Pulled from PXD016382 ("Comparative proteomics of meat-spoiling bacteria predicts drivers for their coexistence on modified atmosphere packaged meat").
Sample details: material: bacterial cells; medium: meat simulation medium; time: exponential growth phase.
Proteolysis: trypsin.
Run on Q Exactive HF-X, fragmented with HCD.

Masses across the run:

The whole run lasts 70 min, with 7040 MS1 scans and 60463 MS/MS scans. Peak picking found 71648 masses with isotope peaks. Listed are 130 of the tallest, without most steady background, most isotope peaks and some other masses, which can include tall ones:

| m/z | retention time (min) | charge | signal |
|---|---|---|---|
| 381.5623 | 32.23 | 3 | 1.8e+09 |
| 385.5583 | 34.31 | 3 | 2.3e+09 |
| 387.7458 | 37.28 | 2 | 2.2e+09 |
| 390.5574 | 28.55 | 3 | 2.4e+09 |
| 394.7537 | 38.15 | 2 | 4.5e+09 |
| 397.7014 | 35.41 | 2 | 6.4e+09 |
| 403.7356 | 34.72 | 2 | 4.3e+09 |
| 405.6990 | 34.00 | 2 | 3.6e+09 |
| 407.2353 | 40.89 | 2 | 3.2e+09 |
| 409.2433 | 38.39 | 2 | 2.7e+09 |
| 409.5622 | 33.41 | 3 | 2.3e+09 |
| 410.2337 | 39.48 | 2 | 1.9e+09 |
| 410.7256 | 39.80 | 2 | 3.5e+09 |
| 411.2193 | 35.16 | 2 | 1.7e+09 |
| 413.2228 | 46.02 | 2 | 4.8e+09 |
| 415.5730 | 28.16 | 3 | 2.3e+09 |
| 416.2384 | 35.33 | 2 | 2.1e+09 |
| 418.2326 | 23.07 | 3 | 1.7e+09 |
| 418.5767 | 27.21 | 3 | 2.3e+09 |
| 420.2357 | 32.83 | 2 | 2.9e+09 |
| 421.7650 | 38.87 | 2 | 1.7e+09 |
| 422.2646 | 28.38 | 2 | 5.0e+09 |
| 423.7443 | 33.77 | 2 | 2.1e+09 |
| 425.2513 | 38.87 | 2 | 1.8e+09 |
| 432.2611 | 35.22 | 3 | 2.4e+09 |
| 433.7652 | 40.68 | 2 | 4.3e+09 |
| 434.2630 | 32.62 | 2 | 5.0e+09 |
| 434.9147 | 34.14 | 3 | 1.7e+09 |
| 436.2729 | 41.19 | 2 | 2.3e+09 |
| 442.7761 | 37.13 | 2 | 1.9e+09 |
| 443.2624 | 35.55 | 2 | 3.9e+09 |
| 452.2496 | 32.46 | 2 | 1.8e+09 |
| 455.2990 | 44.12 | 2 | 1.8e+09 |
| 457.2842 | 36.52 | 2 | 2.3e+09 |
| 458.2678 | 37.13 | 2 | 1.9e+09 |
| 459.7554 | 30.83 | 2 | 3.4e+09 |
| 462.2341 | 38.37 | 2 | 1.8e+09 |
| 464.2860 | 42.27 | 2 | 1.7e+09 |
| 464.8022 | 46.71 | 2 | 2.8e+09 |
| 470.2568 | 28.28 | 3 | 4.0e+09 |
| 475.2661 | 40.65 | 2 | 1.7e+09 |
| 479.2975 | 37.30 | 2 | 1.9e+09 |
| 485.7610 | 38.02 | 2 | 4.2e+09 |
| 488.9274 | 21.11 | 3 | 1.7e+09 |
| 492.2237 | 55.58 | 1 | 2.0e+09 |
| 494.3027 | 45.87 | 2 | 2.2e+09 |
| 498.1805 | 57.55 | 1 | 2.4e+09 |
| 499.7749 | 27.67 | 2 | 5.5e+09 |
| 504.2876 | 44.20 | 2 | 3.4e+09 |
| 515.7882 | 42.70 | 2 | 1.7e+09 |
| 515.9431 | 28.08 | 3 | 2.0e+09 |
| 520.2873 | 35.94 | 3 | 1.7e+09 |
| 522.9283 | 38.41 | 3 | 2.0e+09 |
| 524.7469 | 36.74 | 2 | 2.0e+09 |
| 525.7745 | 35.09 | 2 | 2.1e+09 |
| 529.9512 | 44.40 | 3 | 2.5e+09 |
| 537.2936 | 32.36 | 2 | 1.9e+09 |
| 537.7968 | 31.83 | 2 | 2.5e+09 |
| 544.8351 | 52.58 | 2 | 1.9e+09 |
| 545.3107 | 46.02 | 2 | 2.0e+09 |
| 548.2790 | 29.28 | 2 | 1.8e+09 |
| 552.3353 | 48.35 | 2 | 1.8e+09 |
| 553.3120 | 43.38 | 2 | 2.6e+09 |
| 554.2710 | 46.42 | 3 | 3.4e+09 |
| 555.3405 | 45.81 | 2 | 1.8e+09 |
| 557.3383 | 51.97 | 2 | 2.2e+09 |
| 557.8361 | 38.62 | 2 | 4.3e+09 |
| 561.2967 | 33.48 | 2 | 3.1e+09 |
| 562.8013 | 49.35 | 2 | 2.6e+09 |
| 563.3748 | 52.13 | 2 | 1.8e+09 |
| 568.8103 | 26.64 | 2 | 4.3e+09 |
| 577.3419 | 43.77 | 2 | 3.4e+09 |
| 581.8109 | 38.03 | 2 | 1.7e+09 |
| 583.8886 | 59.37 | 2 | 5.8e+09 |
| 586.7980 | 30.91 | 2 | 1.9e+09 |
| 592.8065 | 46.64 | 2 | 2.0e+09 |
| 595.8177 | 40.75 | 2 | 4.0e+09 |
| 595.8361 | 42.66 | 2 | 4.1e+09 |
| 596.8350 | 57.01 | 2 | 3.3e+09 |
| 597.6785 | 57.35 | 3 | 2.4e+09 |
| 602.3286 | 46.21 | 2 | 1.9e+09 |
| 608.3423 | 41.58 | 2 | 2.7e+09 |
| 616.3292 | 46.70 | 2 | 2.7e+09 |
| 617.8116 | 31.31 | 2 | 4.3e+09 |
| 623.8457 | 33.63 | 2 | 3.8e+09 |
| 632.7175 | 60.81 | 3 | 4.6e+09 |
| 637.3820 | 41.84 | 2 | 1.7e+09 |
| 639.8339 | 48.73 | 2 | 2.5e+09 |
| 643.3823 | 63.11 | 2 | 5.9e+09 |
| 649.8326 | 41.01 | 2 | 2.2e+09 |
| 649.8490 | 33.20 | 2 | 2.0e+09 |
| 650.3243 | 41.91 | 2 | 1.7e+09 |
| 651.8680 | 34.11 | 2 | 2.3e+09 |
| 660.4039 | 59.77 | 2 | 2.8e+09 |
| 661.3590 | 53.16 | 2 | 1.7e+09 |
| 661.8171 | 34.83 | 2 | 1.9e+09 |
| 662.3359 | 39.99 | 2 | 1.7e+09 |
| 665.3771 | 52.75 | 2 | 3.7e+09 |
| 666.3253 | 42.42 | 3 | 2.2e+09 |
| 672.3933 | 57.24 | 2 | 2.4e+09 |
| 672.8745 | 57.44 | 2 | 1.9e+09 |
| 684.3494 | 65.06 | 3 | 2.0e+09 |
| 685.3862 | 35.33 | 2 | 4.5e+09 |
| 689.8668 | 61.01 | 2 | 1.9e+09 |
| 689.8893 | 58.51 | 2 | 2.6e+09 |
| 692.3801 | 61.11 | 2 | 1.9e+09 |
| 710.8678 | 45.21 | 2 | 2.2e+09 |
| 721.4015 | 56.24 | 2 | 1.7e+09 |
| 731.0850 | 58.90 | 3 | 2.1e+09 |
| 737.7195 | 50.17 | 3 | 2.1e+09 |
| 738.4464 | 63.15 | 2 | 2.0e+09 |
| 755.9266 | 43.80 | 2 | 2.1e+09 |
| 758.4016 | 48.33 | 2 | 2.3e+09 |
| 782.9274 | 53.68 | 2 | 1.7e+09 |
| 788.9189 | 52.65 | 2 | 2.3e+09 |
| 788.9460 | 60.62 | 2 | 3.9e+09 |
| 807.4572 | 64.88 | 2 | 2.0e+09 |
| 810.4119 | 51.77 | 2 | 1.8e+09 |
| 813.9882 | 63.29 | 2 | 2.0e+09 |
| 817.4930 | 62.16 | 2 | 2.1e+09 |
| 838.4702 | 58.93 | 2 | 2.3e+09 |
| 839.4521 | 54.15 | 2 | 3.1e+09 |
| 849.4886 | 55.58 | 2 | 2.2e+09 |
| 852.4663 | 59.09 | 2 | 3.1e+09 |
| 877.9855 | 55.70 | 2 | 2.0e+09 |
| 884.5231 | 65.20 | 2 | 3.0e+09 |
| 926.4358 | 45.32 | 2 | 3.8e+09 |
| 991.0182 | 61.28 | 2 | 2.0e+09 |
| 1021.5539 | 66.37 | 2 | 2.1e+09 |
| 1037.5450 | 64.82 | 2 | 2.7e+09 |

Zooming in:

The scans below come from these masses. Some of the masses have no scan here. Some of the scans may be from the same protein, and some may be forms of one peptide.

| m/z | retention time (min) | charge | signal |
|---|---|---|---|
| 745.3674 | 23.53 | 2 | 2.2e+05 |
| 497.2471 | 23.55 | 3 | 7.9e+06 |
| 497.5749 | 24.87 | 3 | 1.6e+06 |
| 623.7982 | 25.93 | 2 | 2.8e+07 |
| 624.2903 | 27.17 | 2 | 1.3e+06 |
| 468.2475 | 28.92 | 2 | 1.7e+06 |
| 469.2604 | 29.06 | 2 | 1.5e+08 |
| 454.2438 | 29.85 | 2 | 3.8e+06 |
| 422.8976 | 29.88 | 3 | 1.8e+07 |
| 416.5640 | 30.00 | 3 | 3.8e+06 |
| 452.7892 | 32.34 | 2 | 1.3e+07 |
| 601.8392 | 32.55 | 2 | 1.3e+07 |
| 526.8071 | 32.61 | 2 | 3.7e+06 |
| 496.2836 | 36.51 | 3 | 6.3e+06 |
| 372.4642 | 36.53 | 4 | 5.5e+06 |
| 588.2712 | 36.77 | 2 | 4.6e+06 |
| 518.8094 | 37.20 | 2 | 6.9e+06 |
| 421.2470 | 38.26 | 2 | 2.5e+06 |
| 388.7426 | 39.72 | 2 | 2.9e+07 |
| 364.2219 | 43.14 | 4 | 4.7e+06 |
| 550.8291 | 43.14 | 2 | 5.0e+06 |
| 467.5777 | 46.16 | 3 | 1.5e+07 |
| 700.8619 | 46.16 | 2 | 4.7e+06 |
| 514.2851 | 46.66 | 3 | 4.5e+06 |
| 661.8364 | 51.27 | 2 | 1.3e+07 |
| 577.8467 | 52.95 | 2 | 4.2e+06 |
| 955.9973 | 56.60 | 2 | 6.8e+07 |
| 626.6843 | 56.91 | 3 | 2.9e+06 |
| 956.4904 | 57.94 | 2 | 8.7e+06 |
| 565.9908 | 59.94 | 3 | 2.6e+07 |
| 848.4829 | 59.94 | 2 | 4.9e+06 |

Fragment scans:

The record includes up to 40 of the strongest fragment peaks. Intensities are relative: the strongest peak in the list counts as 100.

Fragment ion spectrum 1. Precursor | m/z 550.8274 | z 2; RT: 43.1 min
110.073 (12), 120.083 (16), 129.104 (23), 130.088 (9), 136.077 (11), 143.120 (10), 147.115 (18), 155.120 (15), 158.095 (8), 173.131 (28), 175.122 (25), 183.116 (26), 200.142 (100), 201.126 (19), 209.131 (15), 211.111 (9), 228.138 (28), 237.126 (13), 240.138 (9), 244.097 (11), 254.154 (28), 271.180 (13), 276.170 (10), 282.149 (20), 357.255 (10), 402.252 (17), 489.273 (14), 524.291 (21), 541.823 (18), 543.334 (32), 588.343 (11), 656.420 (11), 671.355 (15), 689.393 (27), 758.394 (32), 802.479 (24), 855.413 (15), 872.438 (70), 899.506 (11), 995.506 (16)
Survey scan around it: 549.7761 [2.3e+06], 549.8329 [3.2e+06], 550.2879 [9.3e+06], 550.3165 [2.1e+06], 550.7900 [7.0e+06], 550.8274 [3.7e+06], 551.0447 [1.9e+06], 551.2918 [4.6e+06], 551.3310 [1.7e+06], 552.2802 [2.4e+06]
Interpretation: KELWPIGTR picked at isotope +1
Reliability: low, 60%
Other possibilities: RGLQPFGGIR (very low, 5%)
Protein: Energy-coupling factor transporter ATPase (RAK27_04010, A0AAW9JVY5, Carnobacterium maltaromaticum), if the peptide is right
Fragment assignments (first sequence): y5 (543.334); y1 (175.122); y2 (276.170); b2-H2O (240.138); y1-NH3 (158.095)

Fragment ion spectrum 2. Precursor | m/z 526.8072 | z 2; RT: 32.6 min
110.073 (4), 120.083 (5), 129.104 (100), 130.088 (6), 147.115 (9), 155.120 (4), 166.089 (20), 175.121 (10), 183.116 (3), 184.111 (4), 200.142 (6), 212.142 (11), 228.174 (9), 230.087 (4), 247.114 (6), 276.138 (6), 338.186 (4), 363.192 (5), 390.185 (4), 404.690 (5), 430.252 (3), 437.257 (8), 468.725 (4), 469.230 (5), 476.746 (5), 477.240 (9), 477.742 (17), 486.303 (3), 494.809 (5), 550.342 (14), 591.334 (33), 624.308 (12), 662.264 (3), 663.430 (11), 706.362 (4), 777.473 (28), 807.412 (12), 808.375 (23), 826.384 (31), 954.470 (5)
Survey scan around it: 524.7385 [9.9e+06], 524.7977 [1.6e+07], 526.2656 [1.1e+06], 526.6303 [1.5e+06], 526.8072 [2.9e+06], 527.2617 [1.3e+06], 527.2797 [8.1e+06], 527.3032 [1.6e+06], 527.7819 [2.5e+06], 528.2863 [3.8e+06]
Interpretation: M[Oxidation]KNIIVYR
Reliability: high, 99%
Protein: Bifunctional glyoxylate/hydroxypyruvate reductase B (CNY62_03675, A0A1D2LQ16)
Fragment assignments: y6 (777.473); y4 (550.342); y5 (663.430); b2-CH4SO (212.142); y1 (175.121); y3 (437.257); b2 (276.138); parent-CH4SO^2+ (494.809); y2 (338.186); b3 (390.185)

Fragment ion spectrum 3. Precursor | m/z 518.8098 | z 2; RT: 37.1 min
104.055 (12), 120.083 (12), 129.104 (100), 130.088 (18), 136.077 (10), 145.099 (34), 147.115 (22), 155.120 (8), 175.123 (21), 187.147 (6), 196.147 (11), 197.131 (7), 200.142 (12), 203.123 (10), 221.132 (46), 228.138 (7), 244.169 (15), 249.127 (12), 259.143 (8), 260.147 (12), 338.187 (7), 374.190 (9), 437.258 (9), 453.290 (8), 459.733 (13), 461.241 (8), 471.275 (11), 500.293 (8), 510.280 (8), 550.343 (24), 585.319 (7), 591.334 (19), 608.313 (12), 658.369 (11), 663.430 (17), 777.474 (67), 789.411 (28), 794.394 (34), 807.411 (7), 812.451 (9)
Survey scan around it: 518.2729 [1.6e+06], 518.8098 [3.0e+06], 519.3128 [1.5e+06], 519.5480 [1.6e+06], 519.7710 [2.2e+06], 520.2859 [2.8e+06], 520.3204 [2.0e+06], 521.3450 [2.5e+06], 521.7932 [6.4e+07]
Against scan 2, the neutral mass is about 15.99 Da lighter. Recurring here: scan 2's y1, y2, y3, y4, y5 and y6. Shifted by that mass: scan 2's b2 to 260.147, b3 to 374.190.
Interpretation: MKNIIVYR
Reliability: high, 99%
Protein: Bifunctional glyoxylate/hydroxypyruvate reductase B (CNY62_03675, A0A1D2LQ16)
Fragment assignments: y6 (777.474); y4 (550.343); y1 (175.123); y5 (663.430); b2 (260.147); immonium M (104.055); immonium Y (136.077); y3 (437.258); b3 (374.190); y7^2+ (453.290); y2 (338.187)

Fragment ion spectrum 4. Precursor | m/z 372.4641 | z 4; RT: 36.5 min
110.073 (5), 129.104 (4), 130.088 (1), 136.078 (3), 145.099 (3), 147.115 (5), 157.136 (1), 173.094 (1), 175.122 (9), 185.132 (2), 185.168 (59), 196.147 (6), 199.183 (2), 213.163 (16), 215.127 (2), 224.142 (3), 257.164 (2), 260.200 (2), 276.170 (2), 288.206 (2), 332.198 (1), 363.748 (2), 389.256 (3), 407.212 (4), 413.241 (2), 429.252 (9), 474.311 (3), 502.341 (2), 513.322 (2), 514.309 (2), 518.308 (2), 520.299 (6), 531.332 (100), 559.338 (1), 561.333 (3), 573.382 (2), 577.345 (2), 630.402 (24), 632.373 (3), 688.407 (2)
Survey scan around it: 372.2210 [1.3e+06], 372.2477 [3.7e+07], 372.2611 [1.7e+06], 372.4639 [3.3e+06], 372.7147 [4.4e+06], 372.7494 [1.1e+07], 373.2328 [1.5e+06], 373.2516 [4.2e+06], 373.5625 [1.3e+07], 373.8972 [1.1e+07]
Interpretation: TAAAHPIHDALTLR
Reliability: fairly high, 90%
Protein: Oxidoreductase (CNY62_09315, A0A1D2LFT8)
Fragment assignments: y1 (175.122); immonium H (110.073); a2 (145.099); y3 (389.256); y9^2+ (518.308); y4 (502.341); y6 (688.407); y7^2+ (413.241); y5 (573.382); y2 (288.206); b2 (173.094)

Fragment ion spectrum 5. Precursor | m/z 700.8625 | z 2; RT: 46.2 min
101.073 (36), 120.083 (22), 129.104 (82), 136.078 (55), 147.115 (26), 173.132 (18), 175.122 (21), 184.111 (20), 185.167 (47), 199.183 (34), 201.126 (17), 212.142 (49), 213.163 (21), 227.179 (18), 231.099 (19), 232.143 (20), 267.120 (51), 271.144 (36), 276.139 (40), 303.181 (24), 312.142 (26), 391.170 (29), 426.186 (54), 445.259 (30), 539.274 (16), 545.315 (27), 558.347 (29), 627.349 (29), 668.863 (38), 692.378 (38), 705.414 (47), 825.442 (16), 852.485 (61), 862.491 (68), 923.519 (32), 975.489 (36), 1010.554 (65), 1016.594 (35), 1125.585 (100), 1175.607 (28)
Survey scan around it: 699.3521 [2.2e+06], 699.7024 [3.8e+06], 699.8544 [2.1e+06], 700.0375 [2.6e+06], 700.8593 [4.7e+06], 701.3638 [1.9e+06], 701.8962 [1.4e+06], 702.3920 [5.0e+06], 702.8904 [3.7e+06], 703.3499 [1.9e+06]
Interpretation: M[Oxidation]KDSAFFINVGR
Reliability: high, 99%
Protein: Bifunctional glyoxylate/hydroxypyruvate reductase B (CNY62_03675, A0A1D2LQ16)
Fragment assignments: y10 (1125.585); y9 (1010.554); y7 (852.485); b2-CH4SO (212.142); y6 (705.414); b2 (276.139); parent-CH4SO^2+ (668.863); int NVG (271.144); y8 (923.519); y4 (445.259); y5 (558.347); b3 (391.170); y11^2+ (627.349); immonium F (120.083); y1 (175.122); y2 (232.143)

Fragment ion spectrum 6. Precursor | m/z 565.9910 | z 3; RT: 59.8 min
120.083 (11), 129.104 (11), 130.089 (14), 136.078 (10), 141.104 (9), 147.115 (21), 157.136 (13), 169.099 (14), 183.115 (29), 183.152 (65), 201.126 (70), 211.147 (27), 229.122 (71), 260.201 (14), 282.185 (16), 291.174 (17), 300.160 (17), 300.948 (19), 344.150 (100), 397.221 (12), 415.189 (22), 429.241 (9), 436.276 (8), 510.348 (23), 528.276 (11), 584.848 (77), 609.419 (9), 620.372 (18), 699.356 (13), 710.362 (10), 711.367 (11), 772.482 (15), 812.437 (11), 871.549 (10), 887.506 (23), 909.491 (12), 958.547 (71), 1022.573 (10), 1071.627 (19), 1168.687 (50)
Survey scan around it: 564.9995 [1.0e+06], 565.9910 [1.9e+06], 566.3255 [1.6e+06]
Interpretation: LDDLAPIADYVHLIK
Reliability: high, 99%
Protein: ABC transporter ATP-binding protein (BTBSAS_40018, A0A1D2K9G5)
Fragment assignments: b3 (344.150); y10^2+ (584.848); b2 (229.122); y8 (958.547); a2 (201.126); int PI-CO (183.152); y10 (1168.687); int PI (211.147); y7 (887.506); y4 (510.348); int DDLA (415.189); y1 (147.115); y9 (1071.627); y11^2+ (620.372); int DLA (300.160); int LAP (282.185); y6 (772.482); int AP (169.099); y1-NH3 (130.089); y2 (260.201); b5 (528.276); y1-H2O (129.104); immonium Y (136.078); y5 (609.419); int AP-CO (141.104)

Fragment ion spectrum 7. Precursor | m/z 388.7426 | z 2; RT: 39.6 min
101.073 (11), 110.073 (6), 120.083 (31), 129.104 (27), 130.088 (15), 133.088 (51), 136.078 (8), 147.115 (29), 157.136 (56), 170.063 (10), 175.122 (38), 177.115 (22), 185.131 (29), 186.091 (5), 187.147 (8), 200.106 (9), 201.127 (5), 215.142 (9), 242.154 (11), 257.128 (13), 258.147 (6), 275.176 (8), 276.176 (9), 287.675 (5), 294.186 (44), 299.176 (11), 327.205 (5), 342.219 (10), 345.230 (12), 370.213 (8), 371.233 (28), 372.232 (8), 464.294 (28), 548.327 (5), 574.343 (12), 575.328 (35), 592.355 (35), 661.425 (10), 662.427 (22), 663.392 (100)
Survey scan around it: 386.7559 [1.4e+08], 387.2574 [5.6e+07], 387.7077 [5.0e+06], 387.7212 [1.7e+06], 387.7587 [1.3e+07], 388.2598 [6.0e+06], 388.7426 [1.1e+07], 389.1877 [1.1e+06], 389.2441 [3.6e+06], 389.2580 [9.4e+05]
Interpretation: IAQGIFK
Reliability: high, 99%
Protein: dUTP diphosphatase (dut, A0A1D2K4F2)
Fragment assignments: y6 (663.392); a2 (157.136); y2 (294.186); y5 (592.355); y5-NH3 (575.328); immonium F (120.083); y1 (147.115); b2 (185.131); y4 (464.294); y1-H2O (129.104); y1-NH3 (130.088); int AQG (257.128); immonium Q (101.073); int QGI (299.176); a4 (342.219); y2-H2O (276.176); int AQ (200.106); b4 (370.213); int QG (186.091)

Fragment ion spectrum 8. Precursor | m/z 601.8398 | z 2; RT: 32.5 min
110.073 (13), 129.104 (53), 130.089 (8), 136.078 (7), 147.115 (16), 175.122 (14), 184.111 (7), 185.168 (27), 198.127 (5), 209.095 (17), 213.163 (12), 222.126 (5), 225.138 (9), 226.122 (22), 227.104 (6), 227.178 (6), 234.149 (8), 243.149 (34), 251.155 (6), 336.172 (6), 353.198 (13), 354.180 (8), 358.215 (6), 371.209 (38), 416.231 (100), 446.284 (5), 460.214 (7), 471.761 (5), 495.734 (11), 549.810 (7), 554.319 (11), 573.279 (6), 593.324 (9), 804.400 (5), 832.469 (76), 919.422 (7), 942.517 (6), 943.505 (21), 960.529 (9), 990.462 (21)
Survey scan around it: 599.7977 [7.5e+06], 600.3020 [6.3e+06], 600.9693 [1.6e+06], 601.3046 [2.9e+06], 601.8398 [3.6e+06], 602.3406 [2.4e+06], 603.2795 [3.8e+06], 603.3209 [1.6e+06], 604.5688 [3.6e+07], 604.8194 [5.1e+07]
Interpretation: NKQPTSTWIK
Reliability: fairly high, 90%
Protein: Oxidoreductase (CNY62_09315, A0A1D2LFT8)
Fragment assignments: y7 (832.469); y1-H2O (129.104); b3 (371.209); b2 (243.149); b2-NH3 (226.122); y8-NH3 (943.505); y1 (147.115); b3-H2O (353.198); b2-H2O (225.138); y8 (960.529); parent-NH3^2+ (593.324); b3-NH3 (354.180); y1-NH3 (130.089); int PTSTW (573.279); y8-H2O (942.517); y8-H2O^2+ (471.761); y3 (446.284)

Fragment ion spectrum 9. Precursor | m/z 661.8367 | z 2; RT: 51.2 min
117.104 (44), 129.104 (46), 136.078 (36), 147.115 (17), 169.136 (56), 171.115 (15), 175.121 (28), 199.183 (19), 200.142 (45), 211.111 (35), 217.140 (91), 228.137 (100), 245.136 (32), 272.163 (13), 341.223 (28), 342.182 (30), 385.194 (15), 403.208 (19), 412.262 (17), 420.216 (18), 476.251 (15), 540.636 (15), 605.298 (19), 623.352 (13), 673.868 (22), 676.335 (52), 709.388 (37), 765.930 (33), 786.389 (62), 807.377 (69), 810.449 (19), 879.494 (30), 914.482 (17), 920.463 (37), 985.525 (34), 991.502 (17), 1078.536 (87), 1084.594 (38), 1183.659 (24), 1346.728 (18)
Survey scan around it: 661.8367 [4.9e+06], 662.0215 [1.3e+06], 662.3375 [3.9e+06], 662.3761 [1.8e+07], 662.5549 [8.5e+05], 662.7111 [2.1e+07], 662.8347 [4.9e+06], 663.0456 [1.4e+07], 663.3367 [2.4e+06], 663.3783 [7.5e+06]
Interpretation: IMSALMAEVSDR
Reliability: high, 99%
Protein: ABC transporter ATP-binding protein (BTBSAS_40018, A0A1D2K9G5)
Fragment assignments: a2 (217.140); y10 (1078.536); y7 (807.377); y6 (676.335); y8 (920.463); b2 (245.136); y1 (175.121); b4 (403.208); y5 (605.298); y9 (991.502); y4 (476.251); b4-H2O (385.194); int SAL (272.163)
Probable second peptide in the scan: VQNLIAYVVAKPHEFEK, 3+, precursor 662.38. Ions: y1 (147.115); b2 (228.137); b3 (342.182); y6 (786.389); y7 (914.482); y8 (985.525); y9 (1084.594); y10 (1183.659); y11 (1346.728)

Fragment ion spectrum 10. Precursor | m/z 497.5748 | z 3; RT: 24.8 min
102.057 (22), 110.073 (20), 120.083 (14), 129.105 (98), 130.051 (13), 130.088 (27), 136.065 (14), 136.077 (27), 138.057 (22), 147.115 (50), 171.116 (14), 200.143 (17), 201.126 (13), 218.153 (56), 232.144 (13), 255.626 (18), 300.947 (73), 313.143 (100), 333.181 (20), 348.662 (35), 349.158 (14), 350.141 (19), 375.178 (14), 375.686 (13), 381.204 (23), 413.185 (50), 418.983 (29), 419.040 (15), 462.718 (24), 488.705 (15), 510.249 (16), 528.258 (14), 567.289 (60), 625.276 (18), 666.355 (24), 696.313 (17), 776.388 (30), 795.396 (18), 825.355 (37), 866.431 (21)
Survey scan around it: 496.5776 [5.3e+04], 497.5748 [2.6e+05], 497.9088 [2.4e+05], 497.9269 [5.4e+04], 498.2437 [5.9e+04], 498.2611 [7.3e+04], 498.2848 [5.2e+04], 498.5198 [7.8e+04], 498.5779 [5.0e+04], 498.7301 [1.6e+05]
Interpretation: SRHEN[Deamidated]AEVAYDAK
Reliability: high, 99%
Protein: Bifunctional glyoxylate/hydroxypyruvate reductase B (CNY62_03675, A0A1D2LQ16)
Fragment assignments: b5^2+ (313.143); y1-H2O (129.105); y5 (567.289); y2 (218.153); b7^2+ (413.185); y1 (147.115); b7 (825.355); b6^2+ (348.662); y1-NH3 (130.088); immonium Y (136.077); b8^2+ (462.718); y6 (666.355); b3 (381.204); immonium E (102.057); y8 (866.431); immonium H (110.073); y3 (333.181); int AYD (350.141); b5 (625.276); b4^2+ (255.626); y7 (795.396); y2-H2O (200.143); b6 (696.313); b4 (510.249); int VA (171.116); y2-NH3 (201.126)

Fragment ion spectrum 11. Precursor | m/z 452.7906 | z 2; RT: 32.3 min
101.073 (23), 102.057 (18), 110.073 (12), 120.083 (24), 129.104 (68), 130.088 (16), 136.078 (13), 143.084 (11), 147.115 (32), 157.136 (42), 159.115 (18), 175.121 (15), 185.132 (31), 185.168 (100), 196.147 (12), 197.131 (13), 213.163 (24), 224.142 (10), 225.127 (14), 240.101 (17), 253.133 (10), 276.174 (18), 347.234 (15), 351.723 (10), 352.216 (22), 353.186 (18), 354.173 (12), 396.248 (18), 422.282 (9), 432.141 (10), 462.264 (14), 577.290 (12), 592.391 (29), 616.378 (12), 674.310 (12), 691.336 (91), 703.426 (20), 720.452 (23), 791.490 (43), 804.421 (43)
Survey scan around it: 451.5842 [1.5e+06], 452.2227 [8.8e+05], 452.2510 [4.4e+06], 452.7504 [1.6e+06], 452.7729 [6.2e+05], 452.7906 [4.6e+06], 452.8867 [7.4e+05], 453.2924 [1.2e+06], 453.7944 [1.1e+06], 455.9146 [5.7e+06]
Relative to scan 7, the neutral mass is about 128.10 Da heavier. Recurring here: scan 7's b2 and y1. Shifted by that mass: that scan's y2 to 422.282 (y3 here), y4 to 592.391 (y5 here), y5 to 720.452 (y6 here), y6 to 791.490 (y7 here).
Interpretation: IAQGIFKK
Reliability: high, 99%
Protein: dUTP diphosphatase (dut, A0A1D2K4F2)
Fragment assignments: y1-H2O (129.104); y7 (791.490); a2 (157.136); y1 (147.115); b2 (185.132); y5 (592.391); immonium F (120.083); y6 (720.452); immonium Q (101.073); y6-NH3^2+ (352.216); y6-NH3 (703.426); y7^2+ (396.248); b4-NH3 (353.186); y1-NH3 (130.088); y3 (422.282)
Probable second peptide in the scan: VLNDDSLK, 2+, precursor 452.25. Ions: b2 (213.163); y3 (347.234); y4 (462.264); y5 (577.290); y6 (691.336); y7 (804.421)

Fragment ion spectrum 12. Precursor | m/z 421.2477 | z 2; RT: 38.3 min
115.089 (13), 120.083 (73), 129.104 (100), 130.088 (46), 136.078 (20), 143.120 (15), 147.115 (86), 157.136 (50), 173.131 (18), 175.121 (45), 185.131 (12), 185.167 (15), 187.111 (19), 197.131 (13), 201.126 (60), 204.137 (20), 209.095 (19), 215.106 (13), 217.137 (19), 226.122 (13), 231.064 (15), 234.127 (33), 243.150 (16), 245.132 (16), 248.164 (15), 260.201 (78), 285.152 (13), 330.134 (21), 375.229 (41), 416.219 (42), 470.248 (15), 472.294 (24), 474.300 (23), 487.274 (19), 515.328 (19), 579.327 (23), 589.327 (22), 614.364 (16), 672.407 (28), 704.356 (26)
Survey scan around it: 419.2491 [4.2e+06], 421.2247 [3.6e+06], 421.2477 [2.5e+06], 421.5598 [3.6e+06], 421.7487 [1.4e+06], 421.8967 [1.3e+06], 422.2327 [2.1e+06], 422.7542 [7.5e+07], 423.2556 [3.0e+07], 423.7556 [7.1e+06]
Interpretation: ALQLPN[Deamidated]GK
Reliability: fairly high, 90%
Protein: DUF669 domain-containing protein (CNY62_02560, A0A291C159)
Fragment assignments: y1 (147.115); a2 (157.136); y1-NH3 (130.088); y4 (416.219); y2 (204.137); y2-NH3 (187.111); b2 (185.131)

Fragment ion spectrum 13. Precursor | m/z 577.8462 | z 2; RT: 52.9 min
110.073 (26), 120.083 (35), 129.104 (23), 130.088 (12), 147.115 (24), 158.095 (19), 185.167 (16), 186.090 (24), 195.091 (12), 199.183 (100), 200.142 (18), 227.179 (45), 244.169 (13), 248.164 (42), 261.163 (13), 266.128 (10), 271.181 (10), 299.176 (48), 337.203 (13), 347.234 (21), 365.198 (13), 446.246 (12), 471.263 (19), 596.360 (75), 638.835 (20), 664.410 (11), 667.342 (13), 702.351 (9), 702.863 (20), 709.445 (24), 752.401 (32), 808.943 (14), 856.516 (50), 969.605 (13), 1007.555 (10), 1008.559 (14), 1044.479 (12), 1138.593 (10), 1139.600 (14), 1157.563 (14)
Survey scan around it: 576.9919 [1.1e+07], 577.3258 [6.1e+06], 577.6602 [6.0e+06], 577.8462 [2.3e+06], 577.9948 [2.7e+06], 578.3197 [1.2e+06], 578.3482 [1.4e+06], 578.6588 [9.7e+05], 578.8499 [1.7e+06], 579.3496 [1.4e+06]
Interpretation: [Carbamidomethyl]-QLFIPQVPR
Reliability: fairly high, 90%
Protein: Energy-coupling factor transporter ATPase (RAK27_04010, A0AAW9JVY5, Carnobacterium maltaromaticum)
Fragment assignments: y5 (596.360); y7 (856.516); b2 (299.176); immonium F (120.083); b1 (186.090); y6 (709.445); a1 (158.095); y8 (969.605); b3 (446.246); a2 (271.181)

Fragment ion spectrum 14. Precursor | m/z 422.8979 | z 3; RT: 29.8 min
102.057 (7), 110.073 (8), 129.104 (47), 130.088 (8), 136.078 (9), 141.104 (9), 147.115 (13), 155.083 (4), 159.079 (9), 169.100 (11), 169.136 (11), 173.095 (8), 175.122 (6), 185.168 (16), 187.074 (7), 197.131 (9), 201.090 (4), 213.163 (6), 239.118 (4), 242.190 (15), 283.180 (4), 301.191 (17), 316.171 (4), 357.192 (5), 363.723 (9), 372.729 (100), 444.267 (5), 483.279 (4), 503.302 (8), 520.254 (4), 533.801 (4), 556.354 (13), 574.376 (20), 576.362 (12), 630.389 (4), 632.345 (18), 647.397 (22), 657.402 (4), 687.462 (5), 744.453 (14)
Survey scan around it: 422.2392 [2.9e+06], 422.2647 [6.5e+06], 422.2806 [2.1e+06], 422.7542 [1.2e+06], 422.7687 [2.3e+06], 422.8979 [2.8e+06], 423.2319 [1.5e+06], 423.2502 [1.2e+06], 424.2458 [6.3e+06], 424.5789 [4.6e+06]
Interpretation: AETHQFLHGVK
Reliability: fairly high, 90%
Protein: Oxidoreductase (CNY62_09315, A0A1D2LFT8)
Fragment assignments: y1 (147.115); immonium H (110.073); y1-NH3 (130.088); a2 (173.095); y8^2+ (483.279); b2 (201.090); y9^2+ (533.801)

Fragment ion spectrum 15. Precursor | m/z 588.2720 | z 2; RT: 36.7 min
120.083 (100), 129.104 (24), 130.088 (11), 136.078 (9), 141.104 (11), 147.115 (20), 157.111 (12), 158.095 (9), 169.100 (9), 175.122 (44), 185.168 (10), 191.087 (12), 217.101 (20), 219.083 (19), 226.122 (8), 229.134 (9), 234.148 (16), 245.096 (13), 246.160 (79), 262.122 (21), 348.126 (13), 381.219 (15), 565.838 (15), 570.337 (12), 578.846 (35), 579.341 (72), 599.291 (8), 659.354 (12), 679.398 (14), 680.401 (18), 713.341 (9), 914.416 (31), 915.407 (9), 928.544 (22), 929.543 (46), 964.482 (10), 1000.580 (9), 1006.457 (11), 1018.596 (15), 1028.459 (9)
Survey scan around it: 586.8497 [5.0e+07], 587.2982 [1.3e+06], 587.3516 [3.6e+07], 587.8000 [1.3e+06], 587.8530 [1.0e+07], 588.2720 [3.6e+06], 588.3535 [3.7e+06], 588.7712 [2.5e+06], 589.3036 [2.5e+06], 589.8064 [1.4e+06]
Interpretation: FNSNNSMFSK
Reliability: high, 99%
Protein: Rod shape-determining protein RodA (CNY62_08185, A0A1D2LX78)
Fragment assignments: immonium F (120.083); y8 (914.416); y1-H2O (129.104); b2 (262.122); y1 (147.115); y2 (234.148); y3 (381.219); b2-NH3 (245.096); y1-NH3 (130.088); y9 (1028.459); y6 (713.341); y5 (599.291)

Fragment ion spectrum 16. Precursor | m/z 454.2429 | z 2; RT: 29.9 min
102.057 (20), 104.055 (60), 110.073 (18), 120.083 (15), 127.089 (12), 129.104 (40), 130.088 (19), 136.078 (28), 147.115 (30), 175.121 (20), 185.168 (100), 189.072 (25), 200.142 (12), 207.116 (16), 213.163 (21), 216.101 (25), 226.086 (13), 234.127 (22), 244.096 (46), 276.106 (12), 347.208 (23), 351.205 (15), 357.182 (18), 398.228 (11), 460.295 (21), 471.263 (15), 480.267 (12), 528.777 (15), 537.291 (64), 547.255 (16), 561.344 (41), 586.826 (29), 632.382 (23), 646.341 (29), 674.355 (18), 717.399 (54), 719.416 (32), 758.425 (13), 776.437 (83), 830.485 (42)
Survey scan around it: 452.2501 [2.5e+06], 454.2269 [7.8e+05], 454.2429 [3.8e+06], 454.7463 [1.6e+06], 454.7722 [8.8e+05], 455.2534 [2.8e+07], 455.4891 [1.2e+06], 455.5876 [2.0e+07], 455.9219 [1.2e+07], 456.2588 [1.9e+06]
Interpretation: MGSATLATR
Reliability: high, 99%
Protein: Bifunctional glyoxylate/hydroxypyruvate reductase B (CNY62_03675, A0A1D2LQ16)
Fragment assignments: y8 (776.437); immonium M (104.055); y5 (561.344); y7 (719.416); int GSA (216.101); b2 (189.072); y6 (632.382); y3 (347.208); y4 (460.295); y1 (175.121); y7-H2O^2+ (351.205); y8-H2O (758.425); b3 (276.106)

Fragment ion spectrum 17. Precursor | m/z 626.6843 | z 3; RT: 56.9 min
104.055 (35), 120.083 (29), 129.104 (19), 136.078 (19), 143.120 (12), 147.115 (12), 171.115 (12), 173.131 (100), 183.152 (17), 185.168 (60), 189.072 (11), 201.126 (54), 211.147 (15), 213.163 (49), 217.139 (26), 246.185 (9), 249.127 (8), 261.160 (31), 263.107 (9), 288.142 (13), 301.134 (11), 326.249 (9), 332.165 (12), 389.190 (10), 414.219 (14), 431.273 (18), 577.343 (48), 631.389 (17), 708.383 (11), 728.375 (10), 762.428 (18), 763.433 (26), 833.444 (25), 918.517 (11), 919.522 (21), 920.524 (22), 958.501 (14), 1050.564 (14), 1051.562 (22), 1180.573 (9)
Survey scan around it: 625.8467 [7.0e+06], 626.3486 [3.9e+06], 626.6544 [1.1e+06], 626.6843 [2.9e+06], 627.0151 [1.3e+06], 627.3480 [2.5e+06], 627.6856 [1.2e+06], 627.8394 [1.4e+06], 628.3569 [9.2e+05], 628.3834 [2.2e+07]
Interpretation: VIPLFKDDELMPAYVK
Reliability: fairly high, 90%
Protein: Type VII secretion system protein EssD-like domain-containing protein (BTBSAS_10176, A0A2X0RVZ4)
Fragment assignments: a2 (185.168); b2 (213.163); y5 (577.343); immonium M (104.055); immonium F (120.083); y14^2+ (833.444); y1-H2O (129.104); immonium Y (136.078); int PAY (332.165); y1 (147.115); y6 (708.383); y12^2+ (728.375); y10 (1180.573); y2 (246.185)

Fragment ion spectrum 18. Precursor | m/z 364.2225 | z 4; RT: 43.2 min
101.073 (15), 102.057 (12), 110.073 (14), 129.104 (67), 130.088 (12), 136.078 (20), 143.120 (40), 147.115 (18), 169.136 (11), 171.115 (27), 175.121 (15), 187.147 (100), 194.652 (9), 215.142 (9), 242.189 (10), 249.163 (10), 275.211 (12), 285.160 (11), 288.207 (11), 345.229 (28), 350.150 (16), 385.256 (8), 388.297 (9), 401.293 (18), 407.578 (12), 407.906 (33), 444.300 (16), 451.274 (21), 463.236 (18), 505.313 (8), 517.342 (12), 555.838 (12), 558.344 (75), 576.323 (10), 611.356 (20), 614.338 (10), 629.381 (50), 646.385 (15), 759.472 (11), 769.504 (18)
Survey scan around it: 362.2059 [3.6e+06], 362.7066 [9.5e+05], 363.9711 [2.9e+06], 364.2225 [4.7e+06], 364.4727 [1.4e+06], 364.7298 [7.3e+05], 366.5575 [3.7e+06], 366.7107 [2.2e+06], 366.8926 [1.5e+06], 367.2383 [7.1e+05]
Interpretation: TIQTHLLEELKK picked at isotope +1
Reliability: high, 99%
Protein: Bifunctional glyoxylate/hydroxypyruvate reductase B (CNY62_03675, A0A1D2LQ16)
Fragment assignments: a2 (187.147); y1-H2O (129.104); y11^3+ (451.274); y10-NH3^2+ (611.356); y1 (147.115); y5 (646.385); immonium Q (101.073); immonium H (110.073); immonium E (102.057); y1-NH3 (130.088); y4 (517.342); y9^2+ (555.838); y2 (275.211); y6 (759.472); y3^2+ (194.652); y3 (388.297); b2 (215.142); y8^2+ (505.313)

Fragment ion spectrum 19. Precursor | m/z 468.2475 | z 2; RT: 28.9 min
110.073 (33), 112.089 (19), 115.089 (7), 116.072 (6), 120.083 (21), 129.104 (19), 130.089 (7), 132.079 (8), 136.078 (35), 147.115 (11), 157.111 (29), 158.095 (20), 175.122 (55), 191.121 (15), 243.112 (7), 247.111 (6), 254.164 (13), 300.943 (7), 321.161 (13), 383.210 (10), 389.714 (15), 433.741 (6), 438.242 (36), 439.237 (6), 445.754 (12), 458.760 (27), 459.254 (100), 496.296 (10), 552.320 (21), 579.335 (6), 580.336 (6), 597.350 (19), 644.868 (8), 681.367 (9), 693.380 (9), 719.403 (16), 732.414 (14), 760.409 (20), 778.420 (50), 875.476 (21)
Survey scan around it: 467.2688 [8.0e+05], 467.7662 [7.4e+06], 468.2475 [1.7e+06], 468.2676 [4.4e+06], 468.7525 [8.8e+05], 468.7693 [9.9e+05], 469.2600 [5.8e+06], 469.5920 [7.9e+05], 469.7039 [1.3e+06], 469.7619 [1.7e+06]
Interpretation: NQYVFHK
Reliability: medium, 70%
Protein: DUF669 domain-containing protein (CNY62_02560, A0A291C159), if the peptide is right
Fragment assignments: immonium Y (136.078); immonium H (110.073); immonium F (120.083); y1 (147.115); y5 (693.380); b2 (243.112)

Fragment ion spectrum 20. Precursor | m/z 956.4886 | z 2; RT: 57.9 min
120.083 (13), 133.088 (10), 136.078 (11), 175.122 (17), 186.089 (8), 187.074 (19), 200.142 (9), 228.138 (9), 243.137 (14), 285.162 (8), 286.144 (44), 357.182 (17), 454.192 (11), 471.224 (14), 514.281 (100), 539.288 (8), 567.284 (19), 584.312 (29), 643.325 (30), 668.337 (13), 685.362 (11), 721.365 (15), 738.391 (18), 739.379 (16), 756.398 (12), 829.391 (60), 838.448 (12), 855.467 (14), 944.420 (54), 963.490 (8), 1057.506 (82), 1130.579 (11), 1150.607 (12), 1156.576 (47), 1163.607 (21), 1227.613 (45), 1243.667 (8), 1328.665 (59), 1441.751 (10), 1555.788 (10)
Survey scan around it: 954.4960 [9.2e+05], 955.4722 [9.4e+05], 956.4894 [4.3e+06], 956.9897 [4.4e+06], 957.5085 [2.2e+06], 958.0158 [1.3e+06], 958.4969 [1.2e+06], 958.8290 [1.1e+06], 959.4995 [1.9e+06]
Interpretation: DAVANLTAVLN[Deamidated]GEEPQNR
Reliability: high, 99%
Protein: Bifunctional glyoxylate/hydroxypyruvate reductase B (CNY62_03675, A0A1D2LQ16)
Fragment assignments: y4 (514.281); y9 (1057.506); y7 (829.391); y12 (1328.665); y8 (944.420); y10 (1156.576); y11 (1227.613); b3 (286.144); y5 (643.325); b6 (584.312); b2 (187.074); b6-NH3 (567.284); b8-H2O (738.391); y1 (175.122); b4 (357.182); b8-NH3 (739.379); b5 (471.224); b9 (855.467); b7-NH3 (668.337); b9-NH3 (838.448); b8 (756.398); b7 (685.362); y14 (1555.788); y13 (1441.751); int NL-CO (200.142); int NL (228.138); int VAN (285.162); int AN (186.089)

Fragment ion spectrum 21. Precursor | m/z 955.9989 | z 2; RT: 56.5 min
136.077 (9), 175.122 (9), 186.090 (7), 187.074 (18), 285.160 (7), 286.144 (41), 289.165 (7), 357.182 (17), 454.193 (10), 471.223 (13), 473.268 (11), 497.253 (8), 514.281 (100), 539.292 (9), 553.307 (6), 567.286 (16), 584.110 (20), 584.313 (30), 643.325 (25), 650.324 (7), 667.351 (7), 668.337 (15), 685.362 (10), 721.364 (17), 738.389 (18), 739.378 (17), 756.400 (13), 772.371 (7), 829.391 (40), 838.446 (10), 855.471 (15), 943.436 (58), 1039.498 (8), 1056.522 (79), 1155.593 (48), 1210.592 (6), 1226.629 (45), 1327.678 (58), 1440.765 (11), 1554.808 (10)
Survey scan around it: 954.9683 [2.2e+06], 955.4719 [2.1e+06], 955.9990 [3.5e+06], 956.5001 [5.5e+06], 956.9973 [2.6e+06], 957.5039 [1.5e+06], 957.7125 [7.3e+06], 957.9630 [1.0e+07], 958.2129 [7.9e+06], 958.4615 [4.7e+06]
Against scan 20, this peptide measures about 0.98 Da lighter. The peaks in common include that scan's b6, b7, b8, b9, y1, y4, y5 and y7. Moved by the same mass: scan 20's y8 to 943.436, y9 to 1056.522, y10 to 1155.593, y11 to 1226.629, y12 to 1327.678.
Interpretation: DAVANLTAVLNGEEPQNR
Reliability: high, 99%
Protein: Bifunctional glyoxylate/hydroxypyruvate reductase B (CNY62_03675, A0A1D2LQ16)
Fragment assignments: y4 (514.281); y9 (1056.522); y12 (1327.678); y8 (943.436); y10 (1155.593); y11 (1226.629); b3 (286.144); y7 (829.391); b6 (584.313); y5 (643.325); b2 (187.074); b8-H2O (738.389); b8-NH3 (739.378); b4 (357.182); b6-NH3 (567.286); b7-NH3 (668.337); b9 (855.471); b5 (471.223); b8 (756.400); y13 (1440.765); y14 (1554.808); b7 (685.362); b9-NH3 (838.446); y1 (175.122); y4-NH3 (497.253); y9-NH3 (1039.498); y6 (772.371); y2 (289.165); int VAN (285.160); b7-H2O (667.351); int AN (186.090)

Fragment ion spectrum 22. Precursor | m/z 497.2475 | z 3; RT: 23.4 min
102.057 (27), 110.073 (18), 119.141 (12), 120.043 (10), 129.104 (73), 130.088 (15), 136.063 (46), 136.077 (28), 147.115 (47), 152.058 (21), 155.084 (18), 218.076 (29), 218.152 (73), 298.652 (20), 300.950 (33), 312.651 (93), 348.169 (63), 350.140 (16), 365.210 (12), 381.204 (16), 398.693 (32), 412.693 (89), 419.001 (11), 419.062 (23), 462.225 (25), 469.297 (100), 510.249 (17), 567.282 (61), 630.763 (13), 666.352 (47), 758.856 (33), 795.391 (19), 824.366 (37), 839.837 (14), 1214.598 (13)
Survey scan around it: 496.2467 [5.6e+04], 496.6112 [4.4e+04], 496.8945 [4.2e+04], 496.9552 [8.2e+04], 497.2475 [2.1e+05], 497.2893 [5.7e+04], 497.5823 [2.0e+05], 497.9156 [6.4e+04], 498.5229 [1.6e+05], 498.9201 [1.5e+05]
Relative to scan 10, this peptide measures about 0.98 Da lighter. Shared peaks include scan 10's b3, b4, y1, y2, y5, y6 and y7. Shifted by that mass, divided by the ion's charge: scan 10's b5^2+ to 312.651, b6^2+ to 348.169, b7 to 824.366, b7^2+ to 412.693, b8^2+ to 462.225.
Interpretation: SRHENAEVAYDAK
Reliability: high, 99%
Protein: Bifunctional glyoxylate/hydroxypyruvate reductase B (CNY62_03675, A0A1D2LQ16)
Fragment assignments: b5^2+ (312.651); b7^2+ (412.693); y2 (218.152); y1-H2O (129.104); b6^2+ (348.169); y5 (567.282); y6 (666.352); y1 (147.115); b7 (824.366); immonium Y (136.077); immonium E (102.057); b8^2+ (462.225); y7 (795.391); immonium H (110.073); b4 (510.249); b3 (381.204); int AYD (350.140); y1-NH3 (130.088)

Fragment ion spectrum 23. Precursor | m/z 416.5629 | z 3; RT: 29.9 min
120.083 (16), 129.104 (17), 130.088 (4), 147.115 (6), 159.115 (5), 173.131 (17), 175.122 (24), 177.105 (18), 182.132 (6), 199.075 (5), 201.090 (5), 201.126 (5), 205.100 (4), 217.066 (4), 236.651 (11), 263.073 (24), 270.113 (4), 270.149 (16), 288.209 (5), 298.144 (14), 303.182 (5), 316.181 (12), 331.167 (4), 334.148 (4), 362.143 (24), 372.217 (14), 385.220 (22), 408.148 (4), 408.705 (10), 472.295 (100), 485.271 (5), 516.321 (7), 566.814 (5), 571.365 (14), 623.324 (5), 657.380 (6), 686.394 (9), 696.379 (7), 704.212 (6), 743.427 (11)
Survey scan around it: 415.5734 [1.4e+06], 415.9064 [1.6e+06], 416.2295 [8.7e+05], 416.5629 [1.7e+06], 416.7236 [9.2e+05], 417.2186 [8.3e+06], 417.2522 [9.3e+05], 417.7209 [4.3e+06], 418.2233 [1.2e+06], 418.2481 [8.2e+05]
Interpretation: none found

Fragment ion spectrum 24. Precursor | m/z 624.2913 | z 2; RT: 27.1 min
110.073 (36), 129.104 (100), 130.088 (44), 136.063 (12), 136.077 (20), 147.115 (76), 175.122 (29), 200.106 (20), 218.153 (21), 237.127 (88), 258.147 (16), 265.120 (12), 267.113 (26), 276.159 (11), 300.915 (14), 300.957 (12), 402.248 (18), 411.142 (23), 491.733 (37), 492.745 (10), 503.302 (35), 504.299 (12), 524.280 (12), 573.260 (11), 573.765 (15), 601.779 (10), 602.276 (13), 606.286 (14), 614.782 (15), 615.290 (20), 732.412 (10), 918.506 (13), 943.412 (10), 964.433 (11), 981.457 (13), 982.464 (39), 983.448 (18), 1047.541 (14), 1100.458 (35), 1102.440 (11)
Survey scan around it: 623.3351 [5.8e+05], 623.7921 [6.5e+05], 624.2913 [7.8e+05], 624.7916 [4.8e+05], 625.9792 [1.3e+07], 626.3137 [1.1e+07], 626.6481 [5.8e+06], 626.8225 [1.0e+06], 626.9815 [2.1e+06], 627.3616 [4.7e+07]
Interpretation: no peptide assigned

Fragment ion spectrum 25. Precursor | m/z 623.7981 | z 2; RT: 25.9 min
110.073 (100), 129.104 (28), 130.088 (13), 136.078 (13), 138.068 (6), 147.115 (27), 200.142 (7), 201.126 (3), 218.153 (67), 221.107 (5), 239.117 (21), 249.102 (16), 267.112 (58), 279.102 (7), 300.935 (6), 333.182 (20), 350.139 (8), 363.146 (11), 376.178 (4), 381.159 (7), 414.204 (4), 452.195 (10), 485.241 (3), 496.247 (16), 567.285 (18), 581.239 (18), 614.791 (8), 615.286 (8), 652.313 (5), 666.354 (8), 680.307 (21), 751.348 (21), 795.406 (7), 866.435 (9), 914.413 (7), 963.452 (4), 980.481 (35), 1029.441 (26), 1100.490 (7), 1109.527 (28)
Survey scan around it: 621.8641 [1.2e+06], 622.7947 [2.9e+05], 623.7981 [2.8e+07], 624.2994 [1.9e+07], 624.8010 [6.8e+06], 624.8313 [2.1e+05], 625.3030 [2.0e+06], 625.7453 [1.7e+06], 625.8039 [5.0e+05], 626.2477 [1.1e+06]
Against scan 22, the neutral mass is about 243.14 Da lighter. The peaks in common include that scan's y1, y2, y5, y6 and y7. Shifted by that mass: that scan's b4 to 267.112 (b2 here), b7 to 581.239 (b5 here).
Interpretation: HENAEVAYDAK
Reliability: high, 99%
Protein: Bifunctional glyoxylate/hydroxypyruvate reductase B (CNY62_03675, A0A1D2LQ16)
Fragment assignments: immonium H (110.073); y2 (218.153); b2 (267.112); y9 (980.481); y10 (1109.527); y1-H2O (129.104); y1 (147.115); b9 (1029.441); b7 (751.348); a2 (239.117); b6 (680.307); y3 (333.182); y5 (567.285); b5 (581.239); y4 (496.247); b2-H2O (249.102); y1-NH3 (130.088); immonium Y (136.078); b3-H2O (363.146); b4 (452.195); y8 (866.435); parent-NH3^2+ (615.286); y6 (666.354); parent-H2O^2+ (614.791); int AYD (350.139); b8 (914.413); b3 (381.159); b10 (1100.490); y7 (795.406); int YD (279.102); y2-H2O (200.142); a6 (652.313); y9-NH3 (963.452); b7^2+ (376.178); int NAEV (414.204); y2-NH3 (201.126)

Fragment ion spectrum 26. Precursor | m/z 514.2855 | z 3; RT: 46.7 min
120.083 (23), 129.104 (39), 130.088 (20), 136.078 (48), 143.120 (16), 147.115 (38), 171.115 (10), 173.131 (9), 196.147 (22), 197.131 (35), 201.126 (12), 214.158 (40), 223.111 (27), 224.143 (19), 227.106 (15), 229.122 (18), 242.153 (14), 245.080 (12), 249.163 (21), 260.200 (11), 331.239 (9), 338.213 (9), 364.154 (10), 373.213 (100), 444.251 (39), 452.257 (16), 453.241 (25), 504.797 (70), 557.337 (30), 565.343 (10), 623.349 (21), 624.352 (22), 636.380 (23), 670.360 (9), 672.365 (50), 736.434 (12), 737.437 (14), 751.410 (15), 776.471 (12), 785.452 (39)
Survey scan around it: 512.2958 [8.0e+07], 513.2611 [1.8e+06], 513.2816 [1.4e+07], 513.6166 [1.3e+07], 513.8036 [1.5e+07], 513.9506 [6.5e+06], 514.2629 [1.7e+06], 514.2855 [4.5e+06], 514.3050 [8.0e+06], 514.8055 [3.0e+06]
Interpretation: GKTVDETALYEALK picked at isotope +3
Reliability: low, 45%
Other possibilities: ASVIYAEAIYELAK (low, 45%)
Protein: Bifunctional glyoxylate/hydroxypyruvate reductase B (CNY62_03675, A0A1D2LQ16), if the peptide is right
Fragment assignments (first sequence): immonium Y (136.078); y1-H2O (129.104); y1 (147.115); y5 13C (624.352); y5 (623.349); y1-NH3 (130.088); y6 13C (737.437); y6 (736.434); y2 (260.200); y3 (331.239)

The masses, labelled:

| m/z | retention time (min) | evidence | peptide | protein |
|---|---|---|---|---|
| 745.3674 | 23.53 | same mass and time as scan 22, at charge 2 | SRHENAEVAYDAK | Bifunctional glyoxylate/hydroxypyruvate reductase B (A0A1D2LQ16) |
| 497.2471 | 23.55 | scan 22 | SRHENAEVAYDAK | Bifunctional glyoxylate/hydroxypyruvate reductase B (A0A1D2LQ16) |
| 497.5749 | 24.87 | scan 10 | SRHEN[Deamidated]AEVAYDAK | Bifunctional glyoxylate/hydroxypyruvate reductase B (A0A1D2LQ16) |
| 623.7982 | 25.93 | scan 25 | HENAEVAYDAK | Bifunctional glyoxylate/hydroxypyruvate reductase B (A0A1D2LQ16) |
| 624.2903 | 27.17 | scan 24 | unlabelled | - |
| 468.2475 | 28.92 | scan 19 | NQYVFHK (uncertain) | DUF669 domain-containing protein (A0A291C159), if the peptide is right |
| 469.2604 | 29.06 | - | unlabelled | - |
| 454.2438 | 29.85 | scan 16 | MGSATLATR | Bifunctional glyoxylate/hydroxypyruvate reductase B (A0A1D2LQ16) |
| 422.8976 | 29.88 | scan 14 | AETHQFLHGVK | Oxidoreductase (A0A1D2LFT8) |
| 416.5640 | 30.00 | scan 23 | unlabelled | - |
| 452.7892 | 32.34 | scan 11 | IAQGIFKK | dut |
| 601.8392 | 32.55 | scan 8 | NKQPTSTWIK | Oxidoreductase (A0A1D2LFT8) |
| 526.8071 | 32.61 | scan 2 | M[Oxidation]KNIIVYR | Bifunctional glyoxylate/hydroxypyruvate reductase B (A0A1D2LQ16) |
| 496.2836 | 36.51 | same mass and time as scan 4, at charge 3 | TAAAHPIHDALTLR | Oxidoreductase (A0A1D2LFT8) |
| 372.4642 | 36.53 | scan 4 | TAAAHPIHDALTLR | Oxidoreductase (A0A1D2LFT8) |
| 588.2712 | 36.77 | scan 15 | FNSNNSMFSK | Rod shape-determining protein RodA (A0A1D2LX78) |
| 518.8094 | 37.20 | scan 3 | MKNIIVYR | Bifunctional glyoxylate/hydroxypyruvate reductase B (A0A1D2LQ16) |
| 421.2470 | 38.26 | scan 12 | ALQLPN[Deamidated]GK | DUF669 domain-containing protein (A0A291C159) |
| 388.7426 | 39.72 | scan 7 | IAQGIFK | dut |
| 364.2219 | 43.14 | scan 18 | TIQTHLLEELKK picked at isotope +1 | Bifunctional glyoxylate/hydroxypyruvate reductase B (A0A1D2LQ16) |
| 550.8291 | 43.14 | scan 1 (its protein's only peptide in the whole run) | KELWPIGTR picked at isotope +1 (uncertain) | Energy-coupling factor transporter ATPase (A0AAW9JVY5), if the peptide is right (rests on one peptide) |
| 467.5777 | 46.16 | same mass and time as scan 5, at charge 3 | M[Oxidation]KDSAFFINVGR | Bifunctional glyoxylate/hydroxypyruvate reductase B (A0A1D2LQ16) |
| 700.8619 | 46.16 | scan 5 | M[Oxidation]KDSAFFINVGR | Bifunctional glyoxylate/hydroxypyruvate reductase B (A0A1D2LQ16) |
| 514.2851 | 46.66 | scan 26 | GKTVDETALYEALK picked at isotope +3 (only a guess) | Bifunctional glyoxylate/hydroxypyruvate reductase B (A0A1D2LQ16), if the peptide is right |
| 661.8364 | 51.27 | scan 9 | IMSALMAEVSDR | ABC transporter ATP-binding protein (A0A1D2K9G5) |
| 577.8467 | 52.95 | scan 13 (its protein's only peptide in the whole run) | [Carbamidomethyl]-QLFIPQVPR | Energy-coupling factor transporter ATPase (A0AAW9JVY5) (rests on one peptide) |
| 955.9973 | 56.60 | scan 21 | DAVANLTAVLNGEEPQNR | Bifunctional glyoxylate/hydroxypyruvate reductase B (A0A1D2LQ16) |
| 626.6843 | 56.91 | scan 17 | VIPLFKDDELMPAYVK | Type VII secretion system protein EssD-like domain-containing protein (A0A2X0RVZ4) |
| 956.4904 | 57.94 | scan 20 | DAVANLTAVLN[Deamidated]GEEPQNR | Bifunctional glyoxylate/hydroxypyruvate reductase B (A0A1D2LQ16) |
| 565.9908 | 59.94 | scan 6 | LDDLAPIADYVHLIK | ABC transporter ATP-binding protein (A0A1D2K9G5) |
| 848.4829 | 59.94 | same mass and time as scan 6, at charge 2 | LDDLAPIADYVHLIK | ABC transporter ATP-binding protein (A0A1D2K9G5) |

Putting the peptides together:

- Scans 2, 3, 5, 10, 16, 18, 20, 21, 22 and 25: 7 peptides of Bifunctional glyoxylate/hydroxypyruvate reductase B (CNY62_03675, A0A1D2LQ16). These scans cover residues 1-20, 180-192, 229-240, 289-297 and 303-320 of its 322 residues. Scan 26 may belong here too.
- Scans 4, 8 and 14: 3 peptides of Oxidoreductase (CNY62_09315, A0A1D2LFT8). These scans cover residues 222-231 and 253-277 of its 362 residues.
- Scans 6 and 9: 2 peptides of ABC transporter ATP-binding protein (BTBSAS_40018, A0A1D2K9G5). These scans cover residues 164-175 and 186-200 of its 290 residues.
- Scans 7 and 11: 2 peptides of dUTP diphosphatase (dut, A0A1D2K4F2). These scans cover residues 123-130 of its 154 residues.